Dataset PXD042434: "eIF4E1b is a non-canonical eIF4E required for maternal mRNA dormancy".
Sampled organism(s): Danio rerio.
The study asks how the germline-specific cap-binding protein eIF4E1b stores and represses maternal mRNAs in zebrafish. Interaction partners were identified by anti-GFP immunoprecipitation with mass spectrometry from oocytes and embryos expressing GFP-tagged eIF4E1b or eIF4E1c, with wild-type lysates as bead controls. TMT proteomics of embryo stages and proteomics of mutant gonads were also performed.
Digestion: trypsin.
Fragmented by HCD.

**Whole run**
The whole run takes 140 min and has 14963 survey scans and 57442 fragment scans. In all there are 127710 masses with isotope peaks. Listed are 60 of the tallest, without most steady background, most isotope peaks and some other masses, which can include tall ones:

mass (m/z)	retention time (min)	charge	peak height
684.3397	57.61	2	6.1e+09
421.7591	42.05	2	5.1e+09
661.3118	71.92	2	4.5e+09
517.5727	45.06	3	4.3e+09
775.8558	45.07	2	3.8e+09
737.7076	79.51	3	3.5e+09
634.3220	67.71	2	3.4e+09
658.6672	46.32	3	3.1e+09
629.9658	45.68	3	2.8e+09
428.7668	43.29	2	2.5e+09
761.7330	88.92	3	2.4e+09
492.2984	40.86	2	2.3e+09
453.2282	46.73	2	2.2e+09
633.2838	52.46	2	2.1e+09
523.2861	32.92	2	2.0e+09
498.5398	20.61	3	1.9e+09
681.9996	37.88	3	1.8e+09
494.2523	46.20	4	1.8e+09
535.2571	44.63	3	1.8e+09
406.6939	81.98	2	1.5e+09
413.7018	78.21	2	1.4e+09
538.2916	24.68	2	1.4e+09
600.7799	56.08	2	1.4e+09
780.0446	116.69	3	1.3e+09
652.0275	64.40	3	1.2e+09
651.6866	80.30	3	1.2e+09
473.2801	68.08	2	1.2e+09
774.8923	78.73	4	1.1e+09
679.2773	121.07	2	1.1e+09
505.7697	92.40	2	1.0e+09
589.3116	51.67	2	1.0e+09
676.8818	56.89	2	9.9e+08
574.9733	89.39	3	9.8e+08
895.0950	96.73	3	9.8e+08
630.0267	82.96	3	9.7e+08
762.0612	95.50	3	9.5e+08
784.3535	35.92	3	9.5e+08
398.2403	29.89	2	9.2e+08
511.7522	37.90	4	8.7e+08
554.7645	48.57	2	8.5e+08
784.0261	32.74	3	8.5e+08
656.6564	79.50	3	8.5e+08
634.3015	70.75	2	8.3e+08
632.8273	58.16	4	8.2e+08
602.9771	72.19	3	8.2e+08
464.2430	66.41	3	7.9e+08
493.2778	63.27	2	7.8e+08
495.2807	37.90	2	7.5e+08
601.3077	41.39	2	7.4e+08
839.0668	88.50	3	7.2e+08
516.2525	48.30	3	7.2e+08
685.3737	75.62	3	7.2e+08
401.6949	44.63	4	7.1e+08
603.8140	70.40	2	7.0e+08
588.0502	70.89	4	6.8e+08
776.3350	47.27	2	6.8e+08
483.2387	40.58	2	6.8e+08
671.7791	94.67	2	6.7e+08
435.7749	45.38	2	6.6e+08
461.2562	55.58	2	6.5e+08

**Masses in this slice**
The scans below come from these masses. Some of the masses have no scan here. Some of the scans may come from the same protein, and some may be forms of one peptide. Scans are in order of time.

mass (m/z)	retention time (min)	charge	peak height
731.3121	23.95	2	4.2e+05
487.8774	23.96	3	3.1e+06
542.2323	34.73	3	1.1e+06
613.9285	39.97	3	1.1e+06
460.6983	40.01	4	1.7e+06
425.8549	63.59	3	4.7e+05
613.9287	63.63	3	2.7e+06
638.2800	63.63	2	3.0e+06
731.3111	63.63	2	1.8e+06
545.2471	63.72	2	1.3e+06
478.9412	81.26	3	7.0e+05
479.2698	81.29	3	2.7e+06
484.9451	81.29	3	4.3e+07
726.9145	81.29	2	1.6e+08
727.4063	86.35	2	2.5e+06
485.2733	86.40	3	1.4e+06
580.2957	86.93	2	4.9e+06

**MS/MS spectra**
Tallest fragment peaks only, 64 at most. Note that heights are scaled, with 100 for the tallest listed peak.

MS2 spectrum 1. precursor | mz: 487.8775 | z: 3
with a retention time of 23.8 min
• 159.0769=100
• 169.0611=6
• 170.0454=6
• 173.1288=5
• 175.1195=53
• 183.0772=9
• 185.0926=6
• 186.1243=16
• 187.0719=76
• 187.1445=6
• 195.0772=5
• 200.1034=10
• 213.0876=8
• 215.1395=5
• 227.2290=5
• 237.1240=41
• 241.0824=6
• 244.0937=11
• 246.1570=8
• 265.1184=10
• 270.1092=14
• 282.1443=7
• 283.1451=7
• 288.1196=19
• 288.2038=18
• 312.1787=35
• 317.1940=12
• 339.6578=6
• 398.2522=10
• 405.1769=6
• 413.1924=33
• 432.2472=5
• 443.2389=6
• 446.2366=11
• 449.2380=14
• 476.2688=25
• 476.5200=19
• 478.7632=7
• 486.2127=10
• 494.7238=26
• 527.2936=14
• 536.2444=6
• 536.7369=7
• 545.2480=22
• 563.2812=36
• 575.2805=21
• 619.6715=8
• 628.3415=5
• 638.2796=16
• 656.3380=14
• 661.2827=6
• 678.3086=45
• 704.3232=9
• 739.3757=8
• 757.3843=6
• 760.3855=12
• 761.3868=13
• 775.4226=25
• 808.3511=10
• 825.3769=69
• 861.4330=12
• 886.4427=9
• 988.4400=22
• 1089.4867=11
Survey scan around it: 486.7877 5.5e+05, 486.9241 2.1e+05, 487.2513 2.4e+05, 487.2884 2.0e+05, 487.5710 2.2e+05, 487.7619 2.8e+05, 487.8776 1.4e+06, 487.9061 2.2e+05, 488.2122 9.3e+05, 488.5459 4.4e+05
Hits:
  GEGETYFDNHHR [99%]
Interpreted peaks: 175.1195 (y1), 312.1787 (y2), 449.2380 (y3), 563.2812 (y4), 282.1443 (y4^2), 678.3086 (y5), 339.6578 (y5^2), 825.3769 (y6), 413.1924 (y6^2), 988.4400 (y7), 494.7238 (y7^2), 1089.4867 (y8), 545.2480 (y8^2), 638.2796 (y10^2), 187.0719 (b2), 244.0937 (b3), 661.2827 (y5-NH3), 808.3511 (y6-NH3), 486.2127 (y7-NH3^2), 536.2444 (y8-H2O^2), 536.7369 (y8-NH3^2), 169.0611 (b2-H2O), 159.0769 (a2), 237.1240 (int(TY-CO)), 265.1184 (int(TY)), 270.1092 (int(GET-H2O)), 288.1196 (int(GET))

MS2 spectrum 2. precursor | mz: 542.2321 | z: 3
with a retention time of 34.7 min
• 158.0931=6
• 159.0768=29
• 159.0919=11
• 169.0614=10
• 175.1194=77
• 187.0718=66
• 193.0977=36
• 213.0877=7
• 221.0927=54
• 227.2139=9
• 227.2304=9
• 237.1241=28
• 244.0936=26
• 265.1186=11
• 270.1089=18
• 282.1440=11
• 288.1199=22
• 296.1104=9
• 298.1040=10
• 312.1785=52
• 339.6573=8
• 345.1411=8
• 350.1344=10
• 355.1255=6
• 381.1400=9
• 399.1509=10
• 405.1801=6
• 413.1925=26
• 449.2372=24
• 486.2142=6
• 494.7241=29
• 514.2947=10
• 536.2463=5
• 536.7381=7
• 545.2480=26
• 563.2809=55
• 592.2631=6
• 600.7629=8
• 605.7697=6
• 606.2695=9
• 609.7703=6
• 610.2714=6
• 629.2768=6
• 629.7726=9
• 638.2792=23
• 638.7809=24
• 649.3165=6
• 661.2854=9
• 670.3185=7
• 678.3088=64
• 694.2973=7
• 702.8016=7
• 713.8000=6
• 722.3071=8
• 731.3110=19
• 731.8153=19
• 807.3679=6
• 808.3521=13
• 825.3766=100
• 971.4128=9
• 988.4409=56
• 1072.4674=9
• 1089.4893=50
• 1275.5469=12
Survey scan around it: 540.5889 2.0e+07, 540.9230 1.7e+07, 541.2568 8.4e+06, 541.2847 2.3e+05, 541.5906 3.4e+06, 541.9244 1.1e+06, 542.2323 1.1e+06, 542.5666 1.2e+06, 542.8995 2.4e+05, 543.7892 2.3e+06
Against scan 1, this peptide measures about 163.06 Da heavier. Shared peaks include that scan's y5^2, y6, y6^2, y7, y7^2, y8, y8^2 and y10^2. Moved by the same mass: scan 1's b2 to 350.1344 (b3 here).
Hits:
  YGEGETYFDNHHR [99%]
Interpreted peaks: 175.1194 (y1), 312.1785 (y2), 449.2372 (y3), 563.2809 (y4), 282.1440 (y4^2), 678.3088 (y5), 339.6573 (y5^2), 825.3766 (y6), 413.1925 (y6^2), 988.4409 (y7), 494.7241 (y7^2), 1089.4893 (y8), 545.2480 (y8^2), 609.7703 (y9^2), 1275.5469 (y10), 638.2792 (y10^2), 702.8016 (y11^2), 731.3110 (y12^2), 221.0927 (b2), 350.1344 (b3), 158.0931 (y1-NH3), 661.2854 (y5-NH3), 807.3679 (y6-H2O), 808.3521 (y6-NH3), 971.4128 (y7-NH3), 486.2142 (y7-NH3^2), 1072.4674 (y8-NH3), 536.2463 (y8-H2O^2), 536.7381 (y8-NH3^2), 600.7629 (y9-H2O^2), 629.2768 (y10-H2O^2), 629.7726 (y10-NH3^2), 722.3071 (y12-H2O^2), 193.0977 (a2), 159.0768 (int(GE-CO)), 169.0614 (int(GE-H2O)), 187.0718 (int(GE)), 237.1241 (int(TY-CO)), 244.0936 (int(GEG)), 265.1186 (int(TY)), 270.1089 (int(GET-H2O)), 288.1199 (int(GET)), 610.2714 (y9^2 isotope), 638.7809 (y10^2 isotope), 731.8153 (y12^2 isotope)

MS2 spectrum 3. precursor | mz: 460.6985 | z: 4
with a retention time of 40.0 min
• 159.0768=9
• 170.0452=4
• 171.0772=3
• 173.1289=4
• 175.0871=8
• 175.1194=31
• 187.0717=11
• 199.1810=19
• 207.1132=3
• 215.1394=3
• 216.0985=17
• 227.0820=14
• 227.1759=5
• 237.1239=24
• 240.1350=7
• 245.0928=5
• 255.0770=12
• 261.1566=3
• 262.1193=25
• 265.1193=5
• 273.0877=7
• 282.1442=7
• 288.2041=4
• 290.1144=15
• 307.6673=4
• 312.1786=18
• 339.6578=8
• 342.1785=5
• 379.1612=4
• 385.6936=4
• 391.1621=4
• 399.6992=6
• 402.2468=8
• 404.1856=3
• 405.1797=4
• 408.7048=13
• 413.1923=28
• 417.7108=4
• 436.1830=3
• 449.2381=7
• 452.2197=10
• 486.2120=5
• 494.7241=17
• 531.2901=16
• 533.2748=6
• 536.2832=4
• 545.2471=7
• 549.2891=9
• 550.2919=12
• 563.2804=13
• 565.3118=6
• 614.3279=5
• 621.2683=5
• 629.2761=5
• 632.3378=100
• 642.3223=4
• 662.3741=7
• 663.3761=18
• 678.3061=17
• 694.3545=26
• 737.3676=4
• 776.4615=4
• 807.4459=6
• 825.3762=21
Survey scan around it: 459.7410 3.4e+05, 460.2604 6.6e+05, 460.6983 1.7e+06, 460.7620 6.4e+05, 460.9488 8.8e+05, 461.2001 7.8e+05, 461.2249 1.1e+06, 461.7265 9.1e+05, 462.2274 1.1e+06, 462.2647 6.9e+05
Against scan 2, this peptide measures about 215.09 Da heavier. Recurring here: scan 2's y4, y4^2, y5, y5^2, y6, y6^2, y7^2 and y8^2. Shifted by that mass: scan 2's b2 to 436.1830 (b4 here).
Hits:
  TNYGEGETYFDNHHR [99%]
Interpreted peaks: 175.1194 (y1), 312.1786 (y2), 449.2381 (y3), 563.2804 (y4), 282.1442 (y4^2), 678.3061 (y5), 339.6578 (y5^2), 825.3762 (y6), 413.1923 (y6^2), 494.7241 (y7^2), 545.2471 (y8^2), 216.0985 (b2), 379.1612 (b3), 436.1830 (b4), 404.1856 (y6-H2O^2), 486.2120 (y7-NH3^2), 629.2761 (y10-H2O^2)

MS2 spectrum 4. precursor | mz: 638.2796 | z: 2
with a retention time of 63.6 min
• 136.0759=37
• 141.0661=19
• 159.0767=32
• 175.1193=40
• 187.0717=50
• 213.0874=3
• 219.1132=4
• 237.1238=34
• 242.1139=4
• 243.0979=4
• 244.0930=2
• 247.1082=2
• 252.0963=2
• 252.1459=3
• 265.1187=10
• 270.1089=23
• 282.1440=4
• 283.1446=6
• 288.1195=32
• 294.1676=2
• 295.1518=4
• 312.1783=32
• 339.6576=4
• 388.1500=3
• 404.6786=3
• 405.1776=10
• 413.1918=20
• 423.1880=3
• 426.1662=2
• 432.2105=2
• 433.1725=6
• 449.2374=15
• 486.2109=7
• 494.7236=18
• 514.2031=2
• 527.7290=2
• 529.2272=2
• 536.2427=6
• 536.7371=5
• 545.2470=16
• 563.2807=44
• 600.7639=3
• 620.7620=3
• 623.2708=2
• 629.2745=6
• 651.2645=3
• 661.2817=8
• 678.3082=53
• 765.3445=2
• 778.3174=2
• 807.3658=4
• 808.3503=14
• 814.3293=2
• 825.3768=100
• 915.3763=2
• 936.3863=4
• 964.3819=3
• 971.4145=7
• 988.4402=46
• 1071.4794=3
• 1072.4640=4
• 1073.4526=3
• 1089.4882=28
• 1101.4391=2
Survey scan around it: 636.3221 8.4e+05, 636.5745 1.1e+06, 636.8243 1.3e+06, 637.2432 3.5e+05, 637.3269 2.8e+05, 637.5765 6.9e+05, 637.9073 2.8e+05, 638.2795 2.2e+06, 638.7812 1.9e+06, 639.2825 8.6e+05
Against scan 1, the neutral mass is about 186.07 Da lighter. Recurring here: that scan's y5, y5^2, y6, y6^2, y7, y7^2, y8 and y8^2.
Hits:
  GETYFDNHHR [99%]
Interpreted peaks: 175.1193 (y1), 312.1783 (y2), 449.2374 (y3), 563.2807 (y4), 678.3082 (y5), 339.6576 (y5^2), 825.3768 (y6), 413.1918 (y6^2), 988.4402 (y7), 494.7236 (y7^2), 1089.4882 (y8), 545.2470 (y8^2), 187.0717 (b2), 288.1195 (b3), 964.3819 (b8), 1101.4391 (b9), 294.1676 (y2-H2O), 295.1518 (y2-NH3), 432.2105 (y3-NH3), 661.2817 (y5-NH3), 807.3658 (y6-H2O), 808.3503 (y6-NH3), 404.6786 (y6-NH3^2), 971.4145 (y7-NH3), 486.2109 (y7-NH3^2), 1071.4794 (y8-H2O), 1072.4640 (y8-NH3), 536.2427 (y8-H2O^2), 536.7371 (y8-NH3^2), 600.7639 (y9-H2O^2), 270.1089 (b3-H2O), 433.1725 (b4-H2O), 159.0767 (a2), 936.3863 (a8), 1073.4526 (a9), 629.2745 (p-H2O^2), 237.1238 (int(TY-CO)), 247.1082 (int(TY-H2O)), 265.1187 (int(TY)), 426.1662 (int(YFD)), 514.2031 (int(FDNH)), 136.0759 (immonium Y)

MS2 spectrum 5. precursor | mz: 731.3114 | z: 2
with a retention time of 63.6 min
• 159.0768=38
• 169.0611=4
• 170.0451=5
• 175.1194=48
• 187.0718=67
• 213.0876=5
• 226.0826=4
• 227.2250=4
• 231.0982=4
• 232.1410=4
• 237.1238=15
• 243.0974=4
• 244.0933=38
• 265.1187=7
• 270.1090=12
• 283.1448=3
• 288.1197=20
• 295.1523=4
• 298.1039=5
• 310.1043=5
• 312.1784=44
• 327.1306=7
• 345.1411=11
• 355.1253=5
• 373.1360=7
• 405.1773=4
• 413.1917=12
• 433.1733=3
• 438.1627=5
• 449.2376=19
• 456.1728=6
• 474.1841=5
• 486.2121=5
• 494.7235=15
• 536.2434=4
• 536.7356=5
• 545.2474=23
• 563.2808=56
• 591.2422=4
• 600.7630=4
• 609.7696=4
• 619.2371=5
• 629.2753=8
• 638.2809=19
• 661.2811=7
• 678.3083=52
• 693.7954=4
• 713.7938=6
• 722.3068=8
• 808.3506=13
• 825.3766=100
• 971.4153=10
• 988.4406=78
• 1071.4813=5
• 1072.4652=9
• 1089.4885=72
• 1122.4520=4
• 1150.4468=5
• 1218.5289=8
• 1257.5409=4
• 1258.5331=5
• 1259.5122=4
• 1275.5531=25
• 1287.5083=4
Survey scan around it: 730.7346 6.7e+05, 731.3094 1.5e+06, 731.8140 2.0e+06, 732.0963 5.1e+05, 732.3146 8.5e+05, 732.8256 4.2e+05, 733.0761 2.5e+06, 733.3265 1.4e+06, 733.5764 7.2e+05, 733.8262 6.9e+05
Same neutral mass as scan 1, in a different charge state, but 40 min later. Recurring here: scan 1's y5, y6, y6^2, y7, y7^2, y8, y8^2 and y10^2.
Hits:
  GEGETYFDNHHR [99%]
Interpreted peaks: 175.1194 (y1), 312.1784 (y2), 449.2376 (y3), 563.2808 (y4), 678.3083 (y5), 825.3766 (y6), 413.1917 (y6^2), 988.4406 (y7), 494.7235 (y7^2), 1089.4885 (y8), 545.2474 (y8^2), 1218.5289 (y9), 609.7696 (y9^2), 1275.5531 (y10), 638.2809 (y10^2), 187.0718 (b2), 244.0933 (b3), 373.1360 (b4), 474.1841 (b5), 1150.4468 (b10), 1287.5083 (b11), 295.1523 (y2-NH3), 661.2811 (y5-NH3), 808.3506 (y6-NH3), 971.4153 (y7-NH3), 486.2121 (y7-NH3^2), 1071.4813 (y8-H2O), 1072.4652 (y8-NH3), 536.2434 (y8-H2O^2), 536.7356 (y8-NH3^2), 600.7630 (y9-H2O^2), 1257.5409 (y10-H2O), 1258.5331 (y10-NH3), 629.2753 (y10-H2O^2), 693.7954 (y11-H2O^2), 169.0611 (b2-H2O), 226.0826 (b3-H2O), 355.1253 (b4-H2O), 456.1728 (b5-H2O), 619.2371 (b6-H2O), 159.0768 (a2), 345.1411 (a4), 1122.4520 (a10), 1259.5122 (a11), 722.3068 (p-H2O^2), 213.0876 (int(ET-H2O)), 231.0982 (int(ET)), 237.1238 (int(TY-CO)), 265.1187 (int(TY)), 270.1090 (int(GET-H2O)), 288.1197 (int(GET))

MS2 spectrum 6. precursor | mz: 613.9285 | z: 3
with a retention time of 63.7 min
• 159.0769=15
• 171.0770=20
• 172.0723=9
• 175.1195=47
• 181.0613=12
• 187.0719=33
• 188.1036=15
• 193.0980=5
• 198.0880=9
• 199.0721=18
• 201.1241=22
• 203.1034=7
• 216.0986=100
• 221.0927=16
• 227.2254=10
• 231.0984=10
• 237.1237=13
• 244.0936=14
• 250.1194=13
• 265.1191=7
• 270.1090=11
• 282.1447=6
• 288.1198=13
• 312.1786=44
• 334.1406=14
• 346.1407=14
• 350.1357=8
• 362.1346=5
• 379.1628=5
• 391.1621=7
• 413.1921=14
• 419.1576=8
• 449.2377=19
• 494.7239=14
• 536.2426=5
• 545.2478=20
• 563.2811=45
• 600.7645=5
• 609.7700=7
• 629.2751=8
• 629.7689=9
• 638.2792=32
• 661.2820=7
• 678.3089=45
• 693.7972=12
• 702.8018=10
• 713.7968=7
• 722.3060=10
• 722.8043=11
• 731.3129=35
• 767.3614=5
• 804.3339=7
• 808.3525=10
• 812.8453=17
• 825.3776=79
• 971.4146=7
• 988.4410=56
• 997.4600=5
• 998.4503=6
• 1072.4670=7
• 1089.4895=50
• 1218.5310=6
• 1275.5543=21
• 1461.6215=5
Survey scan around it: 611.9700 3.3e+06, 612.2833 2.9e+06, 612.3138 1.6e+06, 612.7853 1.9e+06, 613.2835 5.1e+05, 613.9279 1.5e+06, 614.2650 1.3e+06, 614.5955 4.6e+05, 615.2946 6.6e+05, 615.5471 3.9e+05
Same neutral mass as scan 3, at another charge, but 24 min later. The peaks in common include scan 3's y3, y4, y4^2, y5, y6, y6^2, y7^2 and y8^2.
Hits:
  TNYGEGETYFDNHHR [99%]
Interpreted peaks: 175.1195 (y1), 312.1786 (y2), 449.2377 (y3), 563.2811 (y4), 282.1447 (y4^2), 678.3089 (y5), 825.3776 (y6), 413.1921 (y6^2), 988.4410 (y7), 494.7239 (y7^2), 1089.4895 (y8), 545.2478 (y8^2), 1218.5310 (y9), 609.7700 (y9^2), 1275.5543 (y10), 638.2792 (y10^2), 702.8018 (y11^2), 1461.6215 (y12), 731.3129 (y12^2), 812.8453 (y13^2), 216.0986 (b2), 379.1628 (b3), 661.2820 (y5-NH3), 808.3525 (y6-NH3), 971.4146 (y7-NH3), 1072.4670 (y8-NH3), 536.2426 (y8-H2O^2), 600.7645 (y9-H2O^2), 629.2751 (y10-H2O^2), 629.7689 (y10-NH3^2), 693.7972 (y11-H2O^2), 722.3060 (y12-H2O^2), 722.8043 (y12-NH3^2), 804.3339 (y13-NH3^2), 198.0880 (b2-H2O), 199.0721 (b2-NH3), 362.1346 (b3-NH3), 419.1576 (b4-NH3), 188.1036 (a2), 159.0769 (int(GE-CO)), 187.0719 (int(GE)), 193.0980 (int(YG-CO)), 203.1034 (int(ET-CO)), 221.0927 (int(YG)), 231.0984 (int(ET)), 237.1237 (int(TY-CO)), 244.0936 (int(GEG)), 265.1191 (int(TY)), 270.1090 (int(GET-H2O)), 288.1198 (int(GET)), 350.1357 (int(YGE))

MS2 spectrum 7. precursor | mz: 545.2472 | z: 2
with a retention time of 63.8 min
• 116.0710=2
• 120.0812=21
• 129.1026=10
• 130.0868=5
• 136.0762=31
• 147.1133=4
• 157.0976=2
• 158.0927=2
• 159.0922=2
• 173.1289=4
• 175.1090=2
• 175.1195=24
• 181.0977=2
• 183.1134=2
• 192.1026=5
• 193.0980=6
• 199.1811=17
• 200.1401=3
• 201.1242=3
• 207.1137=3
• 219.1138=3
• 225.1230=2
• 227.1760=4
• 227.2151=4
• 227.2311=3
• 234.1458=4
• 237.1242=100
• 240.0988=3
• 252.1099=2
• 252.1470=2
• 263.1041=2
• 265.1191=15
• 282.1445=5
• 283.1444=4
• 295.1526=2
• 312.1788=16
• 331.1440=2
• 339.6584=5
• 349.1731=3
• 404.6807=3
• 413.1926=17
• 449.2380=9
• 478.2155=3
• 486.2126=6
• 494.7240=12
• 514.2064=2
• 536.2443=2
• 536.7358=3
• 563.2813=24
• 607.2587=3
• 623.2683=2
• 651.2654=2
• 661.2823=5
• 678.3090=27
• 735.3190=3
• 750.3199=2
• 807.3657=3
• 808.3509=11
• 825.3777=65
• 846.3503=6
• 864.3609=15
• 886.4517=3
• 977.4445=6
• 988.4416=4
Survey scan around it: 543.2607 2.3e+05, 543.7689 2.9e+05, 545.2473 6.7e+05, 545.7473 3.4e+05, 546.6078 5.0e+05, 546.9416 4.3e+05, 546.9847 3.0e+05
Against scan 4, the neutral mass is about 186.06 Da lighter. The peaks in common include that scan's y3, y4, y5, y5^2, y6, y6^2, y7 and y7^2.
Hits:
  TYFDNHHR [99%]
Interpreted peaks: 175.1195 (y1), 312.1788 (y2), 449.2380 (y3), 563.2813 (y4), 282.1445 (y4^2), 678.3090 (y5), 339.6584 (y5^2), 825.3777 (y6), 413.1926 (y6^2), 988.4416 (y7), 494.7240 (y7^2), 265.1191 (b2), 158.0927 (y1-NH3), 295.1526 (y2-NH3), 661.2823 (y5-NH3), 331.1440 (y5-NH3^2), 807.3657 (y6-H2O), 808.3509 (y6-NH3), 404.6807 (y6-NH3^2), 486.2126 (y7-NH3^2), 237.1242 (a2), 536.2443 (p-H2O^2), 536.7358 (p-NH3^2), 252.1099 (int(NH)), 263.1041 (int(FD)), 514.2064 (int(FDNH)), 120.0812 (immonium F), 136.0762 (immonium Y)

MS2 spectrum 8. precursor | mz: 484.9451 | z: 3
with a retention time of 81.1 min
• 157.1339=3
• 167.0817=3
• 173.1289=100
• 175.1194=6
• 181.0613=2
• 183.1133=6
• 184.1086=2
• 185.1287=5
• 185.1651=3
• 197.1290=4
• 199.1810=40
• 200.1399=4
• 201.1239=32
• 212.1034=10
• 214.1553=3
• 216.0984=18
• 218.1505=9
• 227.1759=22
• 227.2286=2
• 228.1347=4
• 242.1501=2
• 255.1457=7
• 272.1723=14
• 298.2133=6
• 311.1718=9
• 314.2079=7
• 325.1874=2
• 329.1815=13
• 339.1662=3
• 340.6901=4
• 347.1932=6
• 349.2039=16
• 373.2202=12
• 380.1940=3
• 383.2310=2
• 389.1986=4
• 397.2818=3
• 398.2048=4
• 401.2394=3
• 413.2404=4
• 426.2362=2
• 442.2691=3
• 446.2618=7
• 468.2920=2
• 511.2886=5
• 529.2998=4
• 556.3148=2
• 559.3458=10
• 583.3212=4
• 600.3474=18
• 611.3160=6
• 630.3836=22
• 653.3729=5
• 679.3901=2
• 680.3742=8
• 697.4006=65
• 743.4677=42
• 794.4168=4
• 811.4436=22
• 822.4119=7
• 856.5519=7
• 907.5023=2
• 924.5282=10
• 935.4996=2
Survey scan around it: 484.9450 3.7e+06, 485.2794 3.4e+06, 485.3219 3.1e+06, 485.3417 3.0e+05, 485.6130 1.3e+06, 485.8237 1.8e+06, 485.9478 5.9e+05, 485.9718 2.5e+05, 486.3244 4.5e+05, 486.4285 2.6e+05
Hits:
  SILSQINPNLTPR [99%]
Interpreted peaks: 175.1194 (y1), 272.1723 (y2), 373.2202 (y3), 600.3474 (y5), 697.4006 (y6), 349.2039 (y6^2), 811.4436 (y7), 924.5282 (y8), 201.1239 (b2), 314.2079 (b3), 401.2394 (b4), 529.2998 (b5), 255.1457 (y2-NH3), 468.2920 (y4-H2O), 583.3212 (y5-NH3), 679.3901 (y6-H2O), 680.3742 (y6-NH3), 340.6901 (y6-NH3^2), 794.4168 (y7-NH3), 907.5023 (y8-NH3), 183.1133 (b2-H2O), 383.2310 (b4-H2O), 511.2886 (b5-H2O), 173.1289 (a2), 184.1086 (int(NP-CO)), 200.1399 (int(IN-CO)), 212.1034 (int(NP)), 214.1553 (int(QI-CO)), 216.0984 (int(SQ)), 228.1347 (int(IN)), 242.1501 (int(QI)), 311.1718 (int(LSQ-H2O)), 325.1874 (int(INP)), 329.1815 (int(LSQ)), 426.2362 (int(PNLT)), 442.2691 (int(ILSQ))
Another precursor seems to contribute: LLLALVEAK/2 at m/z 485.32, with 218.1505 (y2), 227.1759 (b2), 347.1932 (y3), 446.2618 (y4), 559.3458 (y5), 630.3836 (y6), 743.4677 (y7), 856.5519 (y8)

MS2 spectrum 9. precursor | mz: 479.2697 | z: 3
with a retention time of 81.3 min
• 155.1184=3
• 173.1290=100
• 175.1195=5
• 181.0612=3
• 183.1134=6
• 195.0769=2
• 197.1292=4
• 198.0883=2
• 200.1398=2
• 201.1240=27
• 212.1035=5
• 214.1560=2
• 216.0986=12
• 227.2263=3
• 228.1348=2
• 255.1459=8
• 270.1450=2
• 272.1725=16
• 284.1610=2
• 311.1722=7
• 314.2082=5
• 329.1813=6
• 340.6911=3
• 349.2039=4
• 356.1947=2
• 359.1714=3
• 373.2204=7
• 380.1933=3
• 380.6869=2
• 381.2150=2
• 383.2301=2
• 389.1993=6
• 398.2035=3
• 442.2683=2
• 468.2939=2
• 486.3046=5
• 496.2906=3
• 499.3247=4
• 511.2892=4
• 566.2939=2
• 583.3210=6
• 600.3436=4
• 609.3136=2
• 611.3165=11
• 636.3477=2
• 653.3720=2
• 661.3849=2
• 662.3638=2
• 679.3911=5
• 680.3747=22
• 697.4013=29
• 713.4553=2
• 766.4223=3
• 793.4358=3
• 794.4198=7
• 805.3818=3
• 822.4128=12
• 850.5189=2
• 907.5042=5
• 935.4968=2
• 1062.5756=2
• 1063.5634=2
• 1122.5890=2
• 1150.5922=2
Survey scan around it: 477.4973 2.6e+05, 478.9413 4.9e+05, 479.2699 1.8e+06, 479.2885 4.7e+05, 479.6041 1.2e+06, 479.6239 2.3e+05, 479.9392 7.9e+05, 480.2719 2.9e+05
Relative to scan 8, this peptide measures about 17.03 Da lighter. Recurring here: scan 8's b2, b3, y1, y2, y3, y5, y6 and y6^2. Shifted by that mass: that scan's y7 to 794.4198, y8 to 907.5042.
Hits:
  SILSQIN[Ammonia-loss]PNLTPR [60%]
  SILSQINPN[Ammonia-loss]LTPR [10%]
Interpreted peaks for the leading candidate: 175.1195 (y1), 272.1725 (y2), 373.2204 (y3), 486.3046 (y4), 600.3436 (y5), 697.4013 (y6), 349.2039 (y6^2), 794.4198 (y7), 907.5042 (y8), 1122.5890 (y10), 201.1240 (b2), 314.2082 (b3), 255.1459 (y2-NH3), 356.1947 (y3-NH3), 468.2939 (y4-H2O), 583.3210 (y5-NH3), 679.3911 (y6-H2O), 680.3747 (y6-NH3), 340.6911 (y6-NH3^2), 389.1993 (y7-NH3^2), 183.1134 (b2-H2O), 383.2301 (b4-H2O), 511.2892 (b5-H2O), 173.1290 (a2), 195.0769 (int(N[Ammonia-loss]P)), 198.0883 (int(SQ-H2O)), 200.1398 (int(NL-CO)), 212.1035 (int(PN)), 216.0986 (int(SQ)), 228.1348 (int(NL)), 311.1722 (int(LSQ-H2O)), 329.1813 (int(LSQ)), 442.2683 (int(ILSQ))

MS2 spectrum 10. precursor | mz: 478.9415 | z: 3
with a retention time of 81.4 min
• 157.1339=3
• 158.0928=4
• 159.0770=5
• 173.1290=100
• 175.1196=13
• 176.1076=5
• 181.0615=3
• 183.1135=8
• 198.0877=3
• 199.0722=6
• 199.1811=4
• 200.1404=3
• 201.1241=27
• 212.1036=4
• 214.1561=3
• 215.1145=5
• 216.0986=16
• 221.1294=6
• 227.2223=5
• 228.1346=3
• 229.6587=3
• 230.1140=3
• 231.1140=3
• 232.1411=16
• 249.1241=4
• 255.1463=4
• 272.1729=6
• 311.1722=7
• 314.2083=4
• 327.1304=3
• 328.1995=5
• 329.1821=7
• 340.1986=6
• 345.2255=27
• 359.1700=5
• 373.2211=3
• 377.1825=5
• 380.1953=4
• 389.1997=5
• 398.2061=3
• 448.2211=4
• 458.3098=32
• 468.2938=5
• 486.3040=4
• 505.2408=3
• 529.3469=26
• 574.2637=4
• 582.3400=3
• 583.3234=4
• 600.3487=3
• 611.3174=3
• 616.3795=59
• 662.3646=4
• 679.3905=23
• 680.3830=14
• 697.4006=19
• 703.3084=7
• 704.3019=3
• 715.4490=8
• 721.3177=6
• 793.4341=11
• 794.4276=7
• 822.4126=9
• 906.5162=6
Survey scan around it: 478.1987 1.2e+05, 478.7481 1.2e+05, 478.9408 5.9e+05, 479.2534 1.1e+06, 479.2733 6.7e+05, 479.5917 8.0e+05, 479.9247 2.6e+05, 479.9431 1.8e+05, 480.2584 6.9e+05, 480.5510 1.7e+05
Hits: unknown

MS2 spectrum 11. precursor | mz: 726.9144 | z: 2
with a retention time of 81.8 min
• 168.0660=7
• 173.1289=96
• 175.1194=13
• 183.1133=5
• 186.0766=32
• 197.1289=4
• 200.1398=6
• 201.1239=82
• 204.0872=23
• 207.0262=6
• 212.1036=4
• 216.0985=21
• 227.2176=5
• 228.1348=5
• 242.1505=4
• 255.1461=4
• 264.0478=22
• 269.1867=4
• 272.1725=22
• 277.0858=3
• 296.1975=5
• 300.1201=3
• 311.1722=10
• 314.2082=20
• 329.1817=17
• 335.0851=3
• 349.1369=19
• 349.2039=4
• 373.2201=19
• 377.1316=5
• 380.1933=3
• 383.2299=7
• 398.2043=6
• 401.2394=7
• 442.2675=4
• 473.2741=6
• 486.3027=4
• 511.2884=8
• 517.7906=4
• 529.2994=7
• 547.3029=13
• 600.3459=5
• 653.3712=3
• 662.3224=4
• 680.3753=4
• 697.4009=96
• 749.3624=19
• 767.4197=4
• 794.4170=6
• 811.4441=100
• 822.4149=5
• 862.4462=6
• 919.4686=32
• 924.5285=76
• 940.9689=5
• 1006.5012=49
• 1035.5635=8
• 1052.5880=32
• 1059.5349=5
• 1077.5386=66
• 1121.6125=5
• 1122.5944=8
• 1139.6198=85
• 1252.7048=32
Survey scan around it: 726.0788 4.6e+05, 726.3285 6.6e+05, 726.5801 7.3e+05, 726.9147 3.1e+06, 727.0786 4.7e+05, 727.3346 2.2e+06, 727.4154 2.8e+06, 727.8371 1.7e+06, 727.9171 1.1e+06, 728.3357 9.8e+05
Same neutral mass as scan 8, in a different charge state. The peaks in common include scan 8's y1, y2, y3, y5, y6, y6^2, y7 and y8.
Hits:
  SILSQINPNLTPR [99%]
Interpreted peaks: 175.1194 (y1), 272.1725 (y2), 373.2201 (y3), 486.3027 (y4), 600.3459 (y5), 697.4009 (y6), 349.2039 (y6^2), 811.4441 (y7), 924.5285 (y8), 1052.5880 (y9), 1139.6198 (y10), 1252.7048 (y11), 201.1239 (b2), 314.2082 (b3), 401.2394 (b4), 529.2994 (b5), 255.1461 (y2-NH3), 680.3753 (y6-NH3), 794.4170 (y7-NH3), 1035.5635 (y9-NH3), 517.7906 (y9-H2O^2), 1121.6125 (y10-H2O), 1122.5944 (y10-NH3), 183.1133 (b2-H2O), 296.1975 (b3-H2O), 383.2299 (b4-H2O), 511.2884 (b5-H2O), 173.1289 (a2), 200.1398 (int(IN-CO)), 212.1036 (int(NP)), 216.0985 (int(SQ)), 228.1348 (int(IN)), 242.1505 (int(QI)), 311.1722 (int(LSQ-H2O)), 329.1817 (int(LSQ)), 442.2675 (int(ILSQ))

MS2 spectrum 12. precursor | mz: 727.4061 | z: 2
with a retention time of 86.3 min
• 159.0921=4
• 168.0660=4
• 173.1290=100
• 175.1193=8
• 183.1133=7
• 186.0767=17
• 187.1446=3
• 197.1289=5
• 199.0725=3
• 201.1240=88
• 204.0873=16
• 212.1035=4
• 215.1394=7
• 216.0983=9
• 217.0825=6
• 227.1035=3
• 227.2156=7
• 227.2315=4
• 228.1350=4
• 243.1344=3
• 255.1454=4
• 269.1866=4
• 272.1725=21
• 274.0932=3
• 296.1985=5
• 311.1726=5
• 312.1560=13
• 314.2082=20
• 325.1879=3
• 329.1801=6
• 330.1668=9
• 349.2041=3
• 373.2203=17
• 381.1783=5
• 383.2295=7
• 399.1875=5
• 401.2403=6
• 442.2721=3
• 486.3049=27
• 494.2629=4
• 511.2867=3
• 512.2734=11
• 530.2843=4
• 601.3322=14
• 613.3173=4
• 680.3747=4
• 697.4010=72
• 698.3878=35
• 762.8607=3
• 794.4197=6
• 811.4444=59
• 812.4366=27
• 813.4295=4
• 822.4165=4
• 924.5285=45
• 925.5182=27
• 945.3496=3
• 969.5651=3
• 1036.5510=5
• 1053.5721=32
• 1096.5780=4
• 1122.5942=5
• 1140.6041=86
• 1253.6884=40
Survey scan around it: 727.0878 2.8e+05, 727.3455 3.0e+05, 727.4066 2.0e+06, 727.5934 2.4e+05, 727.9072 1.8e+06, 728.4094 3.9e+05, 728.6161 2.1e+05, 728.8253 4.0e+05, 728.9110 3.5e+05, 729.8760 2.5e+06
Compared with scan 11, this peptide measures about 0.98 Da heavier. Recurring here: scan 11's y1, y2, y3, y4, y6, y6^2, y7 and y8. Shifted by that mass: scan 11's b5 to 530.2843, y9 to 1053.5721, y10 to 1140.6041, y11 to 1253.6884.
Hits:
  SILSQ[Deamidated]INPNLTPR [98%]
Interpreted peaks: 175.1193 (y1), 272.1725 (y2), 373.2203 (y3), 486.3049 (y4), 697.4010 (y6), 349.2041 (y6^2), 811.4444 (y7), 924.5285 (y8), 1053.5721 (y9), 1140.6041 (y10), 1253.6884 (y11), 201.1240 (b2), 314.2082 (b3), 401.2403 (b4), 530.2843 (b5), 255.1454 (y2-NH3), 680.3747 (y6-NH3), 794.4197 (y7-NH3), 1036.5510 (y9-NH3), 1122.5942 (y10-H2O), 183.1133 (b2-H2O), 296.1985 (b3-H2O), 383.2295 (b4-H2O), 512.2734 (b5-H2O), 173.1290 (a2), 187.1446 (int(LT-CO)), 197.1289 (int(LT-H2O)), 199.0725 (int(SQ[Deamidated]-H2O)), 212.1035 (int(NP)), 215.1394 (int(LT)), 217.0825 (int(SQ[Deamidated])), 228.1350 (int(IN)), 243.1344 (int(Q[Deamidated]I)), 311.1726 (int(NLT-H2O)), 312.1560 (int(LSQ[Deamidated]-H2O)), 325.1879 (int(INP)), 329.1801 (int(NLT)), 330.1668 (int(LSQ[Deamidated]))

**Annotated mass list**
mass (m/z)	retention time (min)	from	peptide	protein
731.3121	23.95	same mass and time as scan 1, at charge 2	GEGETYFDNHHR	zar1
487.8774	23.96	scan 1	GEGETYFDNHHR	zar1
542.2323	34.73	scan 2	YGEGETYFDNHHR	zar1
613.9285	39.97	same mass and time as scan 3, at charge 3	TNYGEGETYFDNHHR	zar1
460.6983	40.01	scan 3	TNYGEGETYFDNHHR	zar1
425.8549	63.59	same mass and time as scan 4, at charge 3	GETYFDNHHR	zar1
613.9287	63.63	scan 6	TNYGEGETYFDNHHR	zar1
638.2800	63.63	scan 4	GETYFDNHHR	zar1
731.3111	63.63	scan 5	GEGETYFDNHHR	zar1
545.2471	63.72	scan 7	TYFDNHHR	zar1
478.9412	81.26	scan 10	unknown	-
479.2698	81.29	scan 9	SILSQIN[Ammonia-loss]PNLTPR (uncertain)	zar1, if the peptide is right
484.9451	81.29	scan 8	SILSQINPNLTPR	zar1
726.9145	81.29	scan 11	SILSQINPNLTPR	zar1
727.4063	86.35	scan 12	SILSQ[Deamidated]INPNLTPR	zar1
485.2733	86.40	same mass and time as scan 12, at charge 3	SILSQ[Deamidated]INPNLTPR	zar1
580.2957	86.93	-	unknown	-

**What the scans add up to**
- Scans 1, 2, 3, 4, 5, 6, 7, 8, 11 and 12: 6 peptides of Zygote arrest protein 1 (zar1, Q7T3T8). These scans cover residues 37-51 and 56-68 of its 329 residues. Scan 9 may belong here too.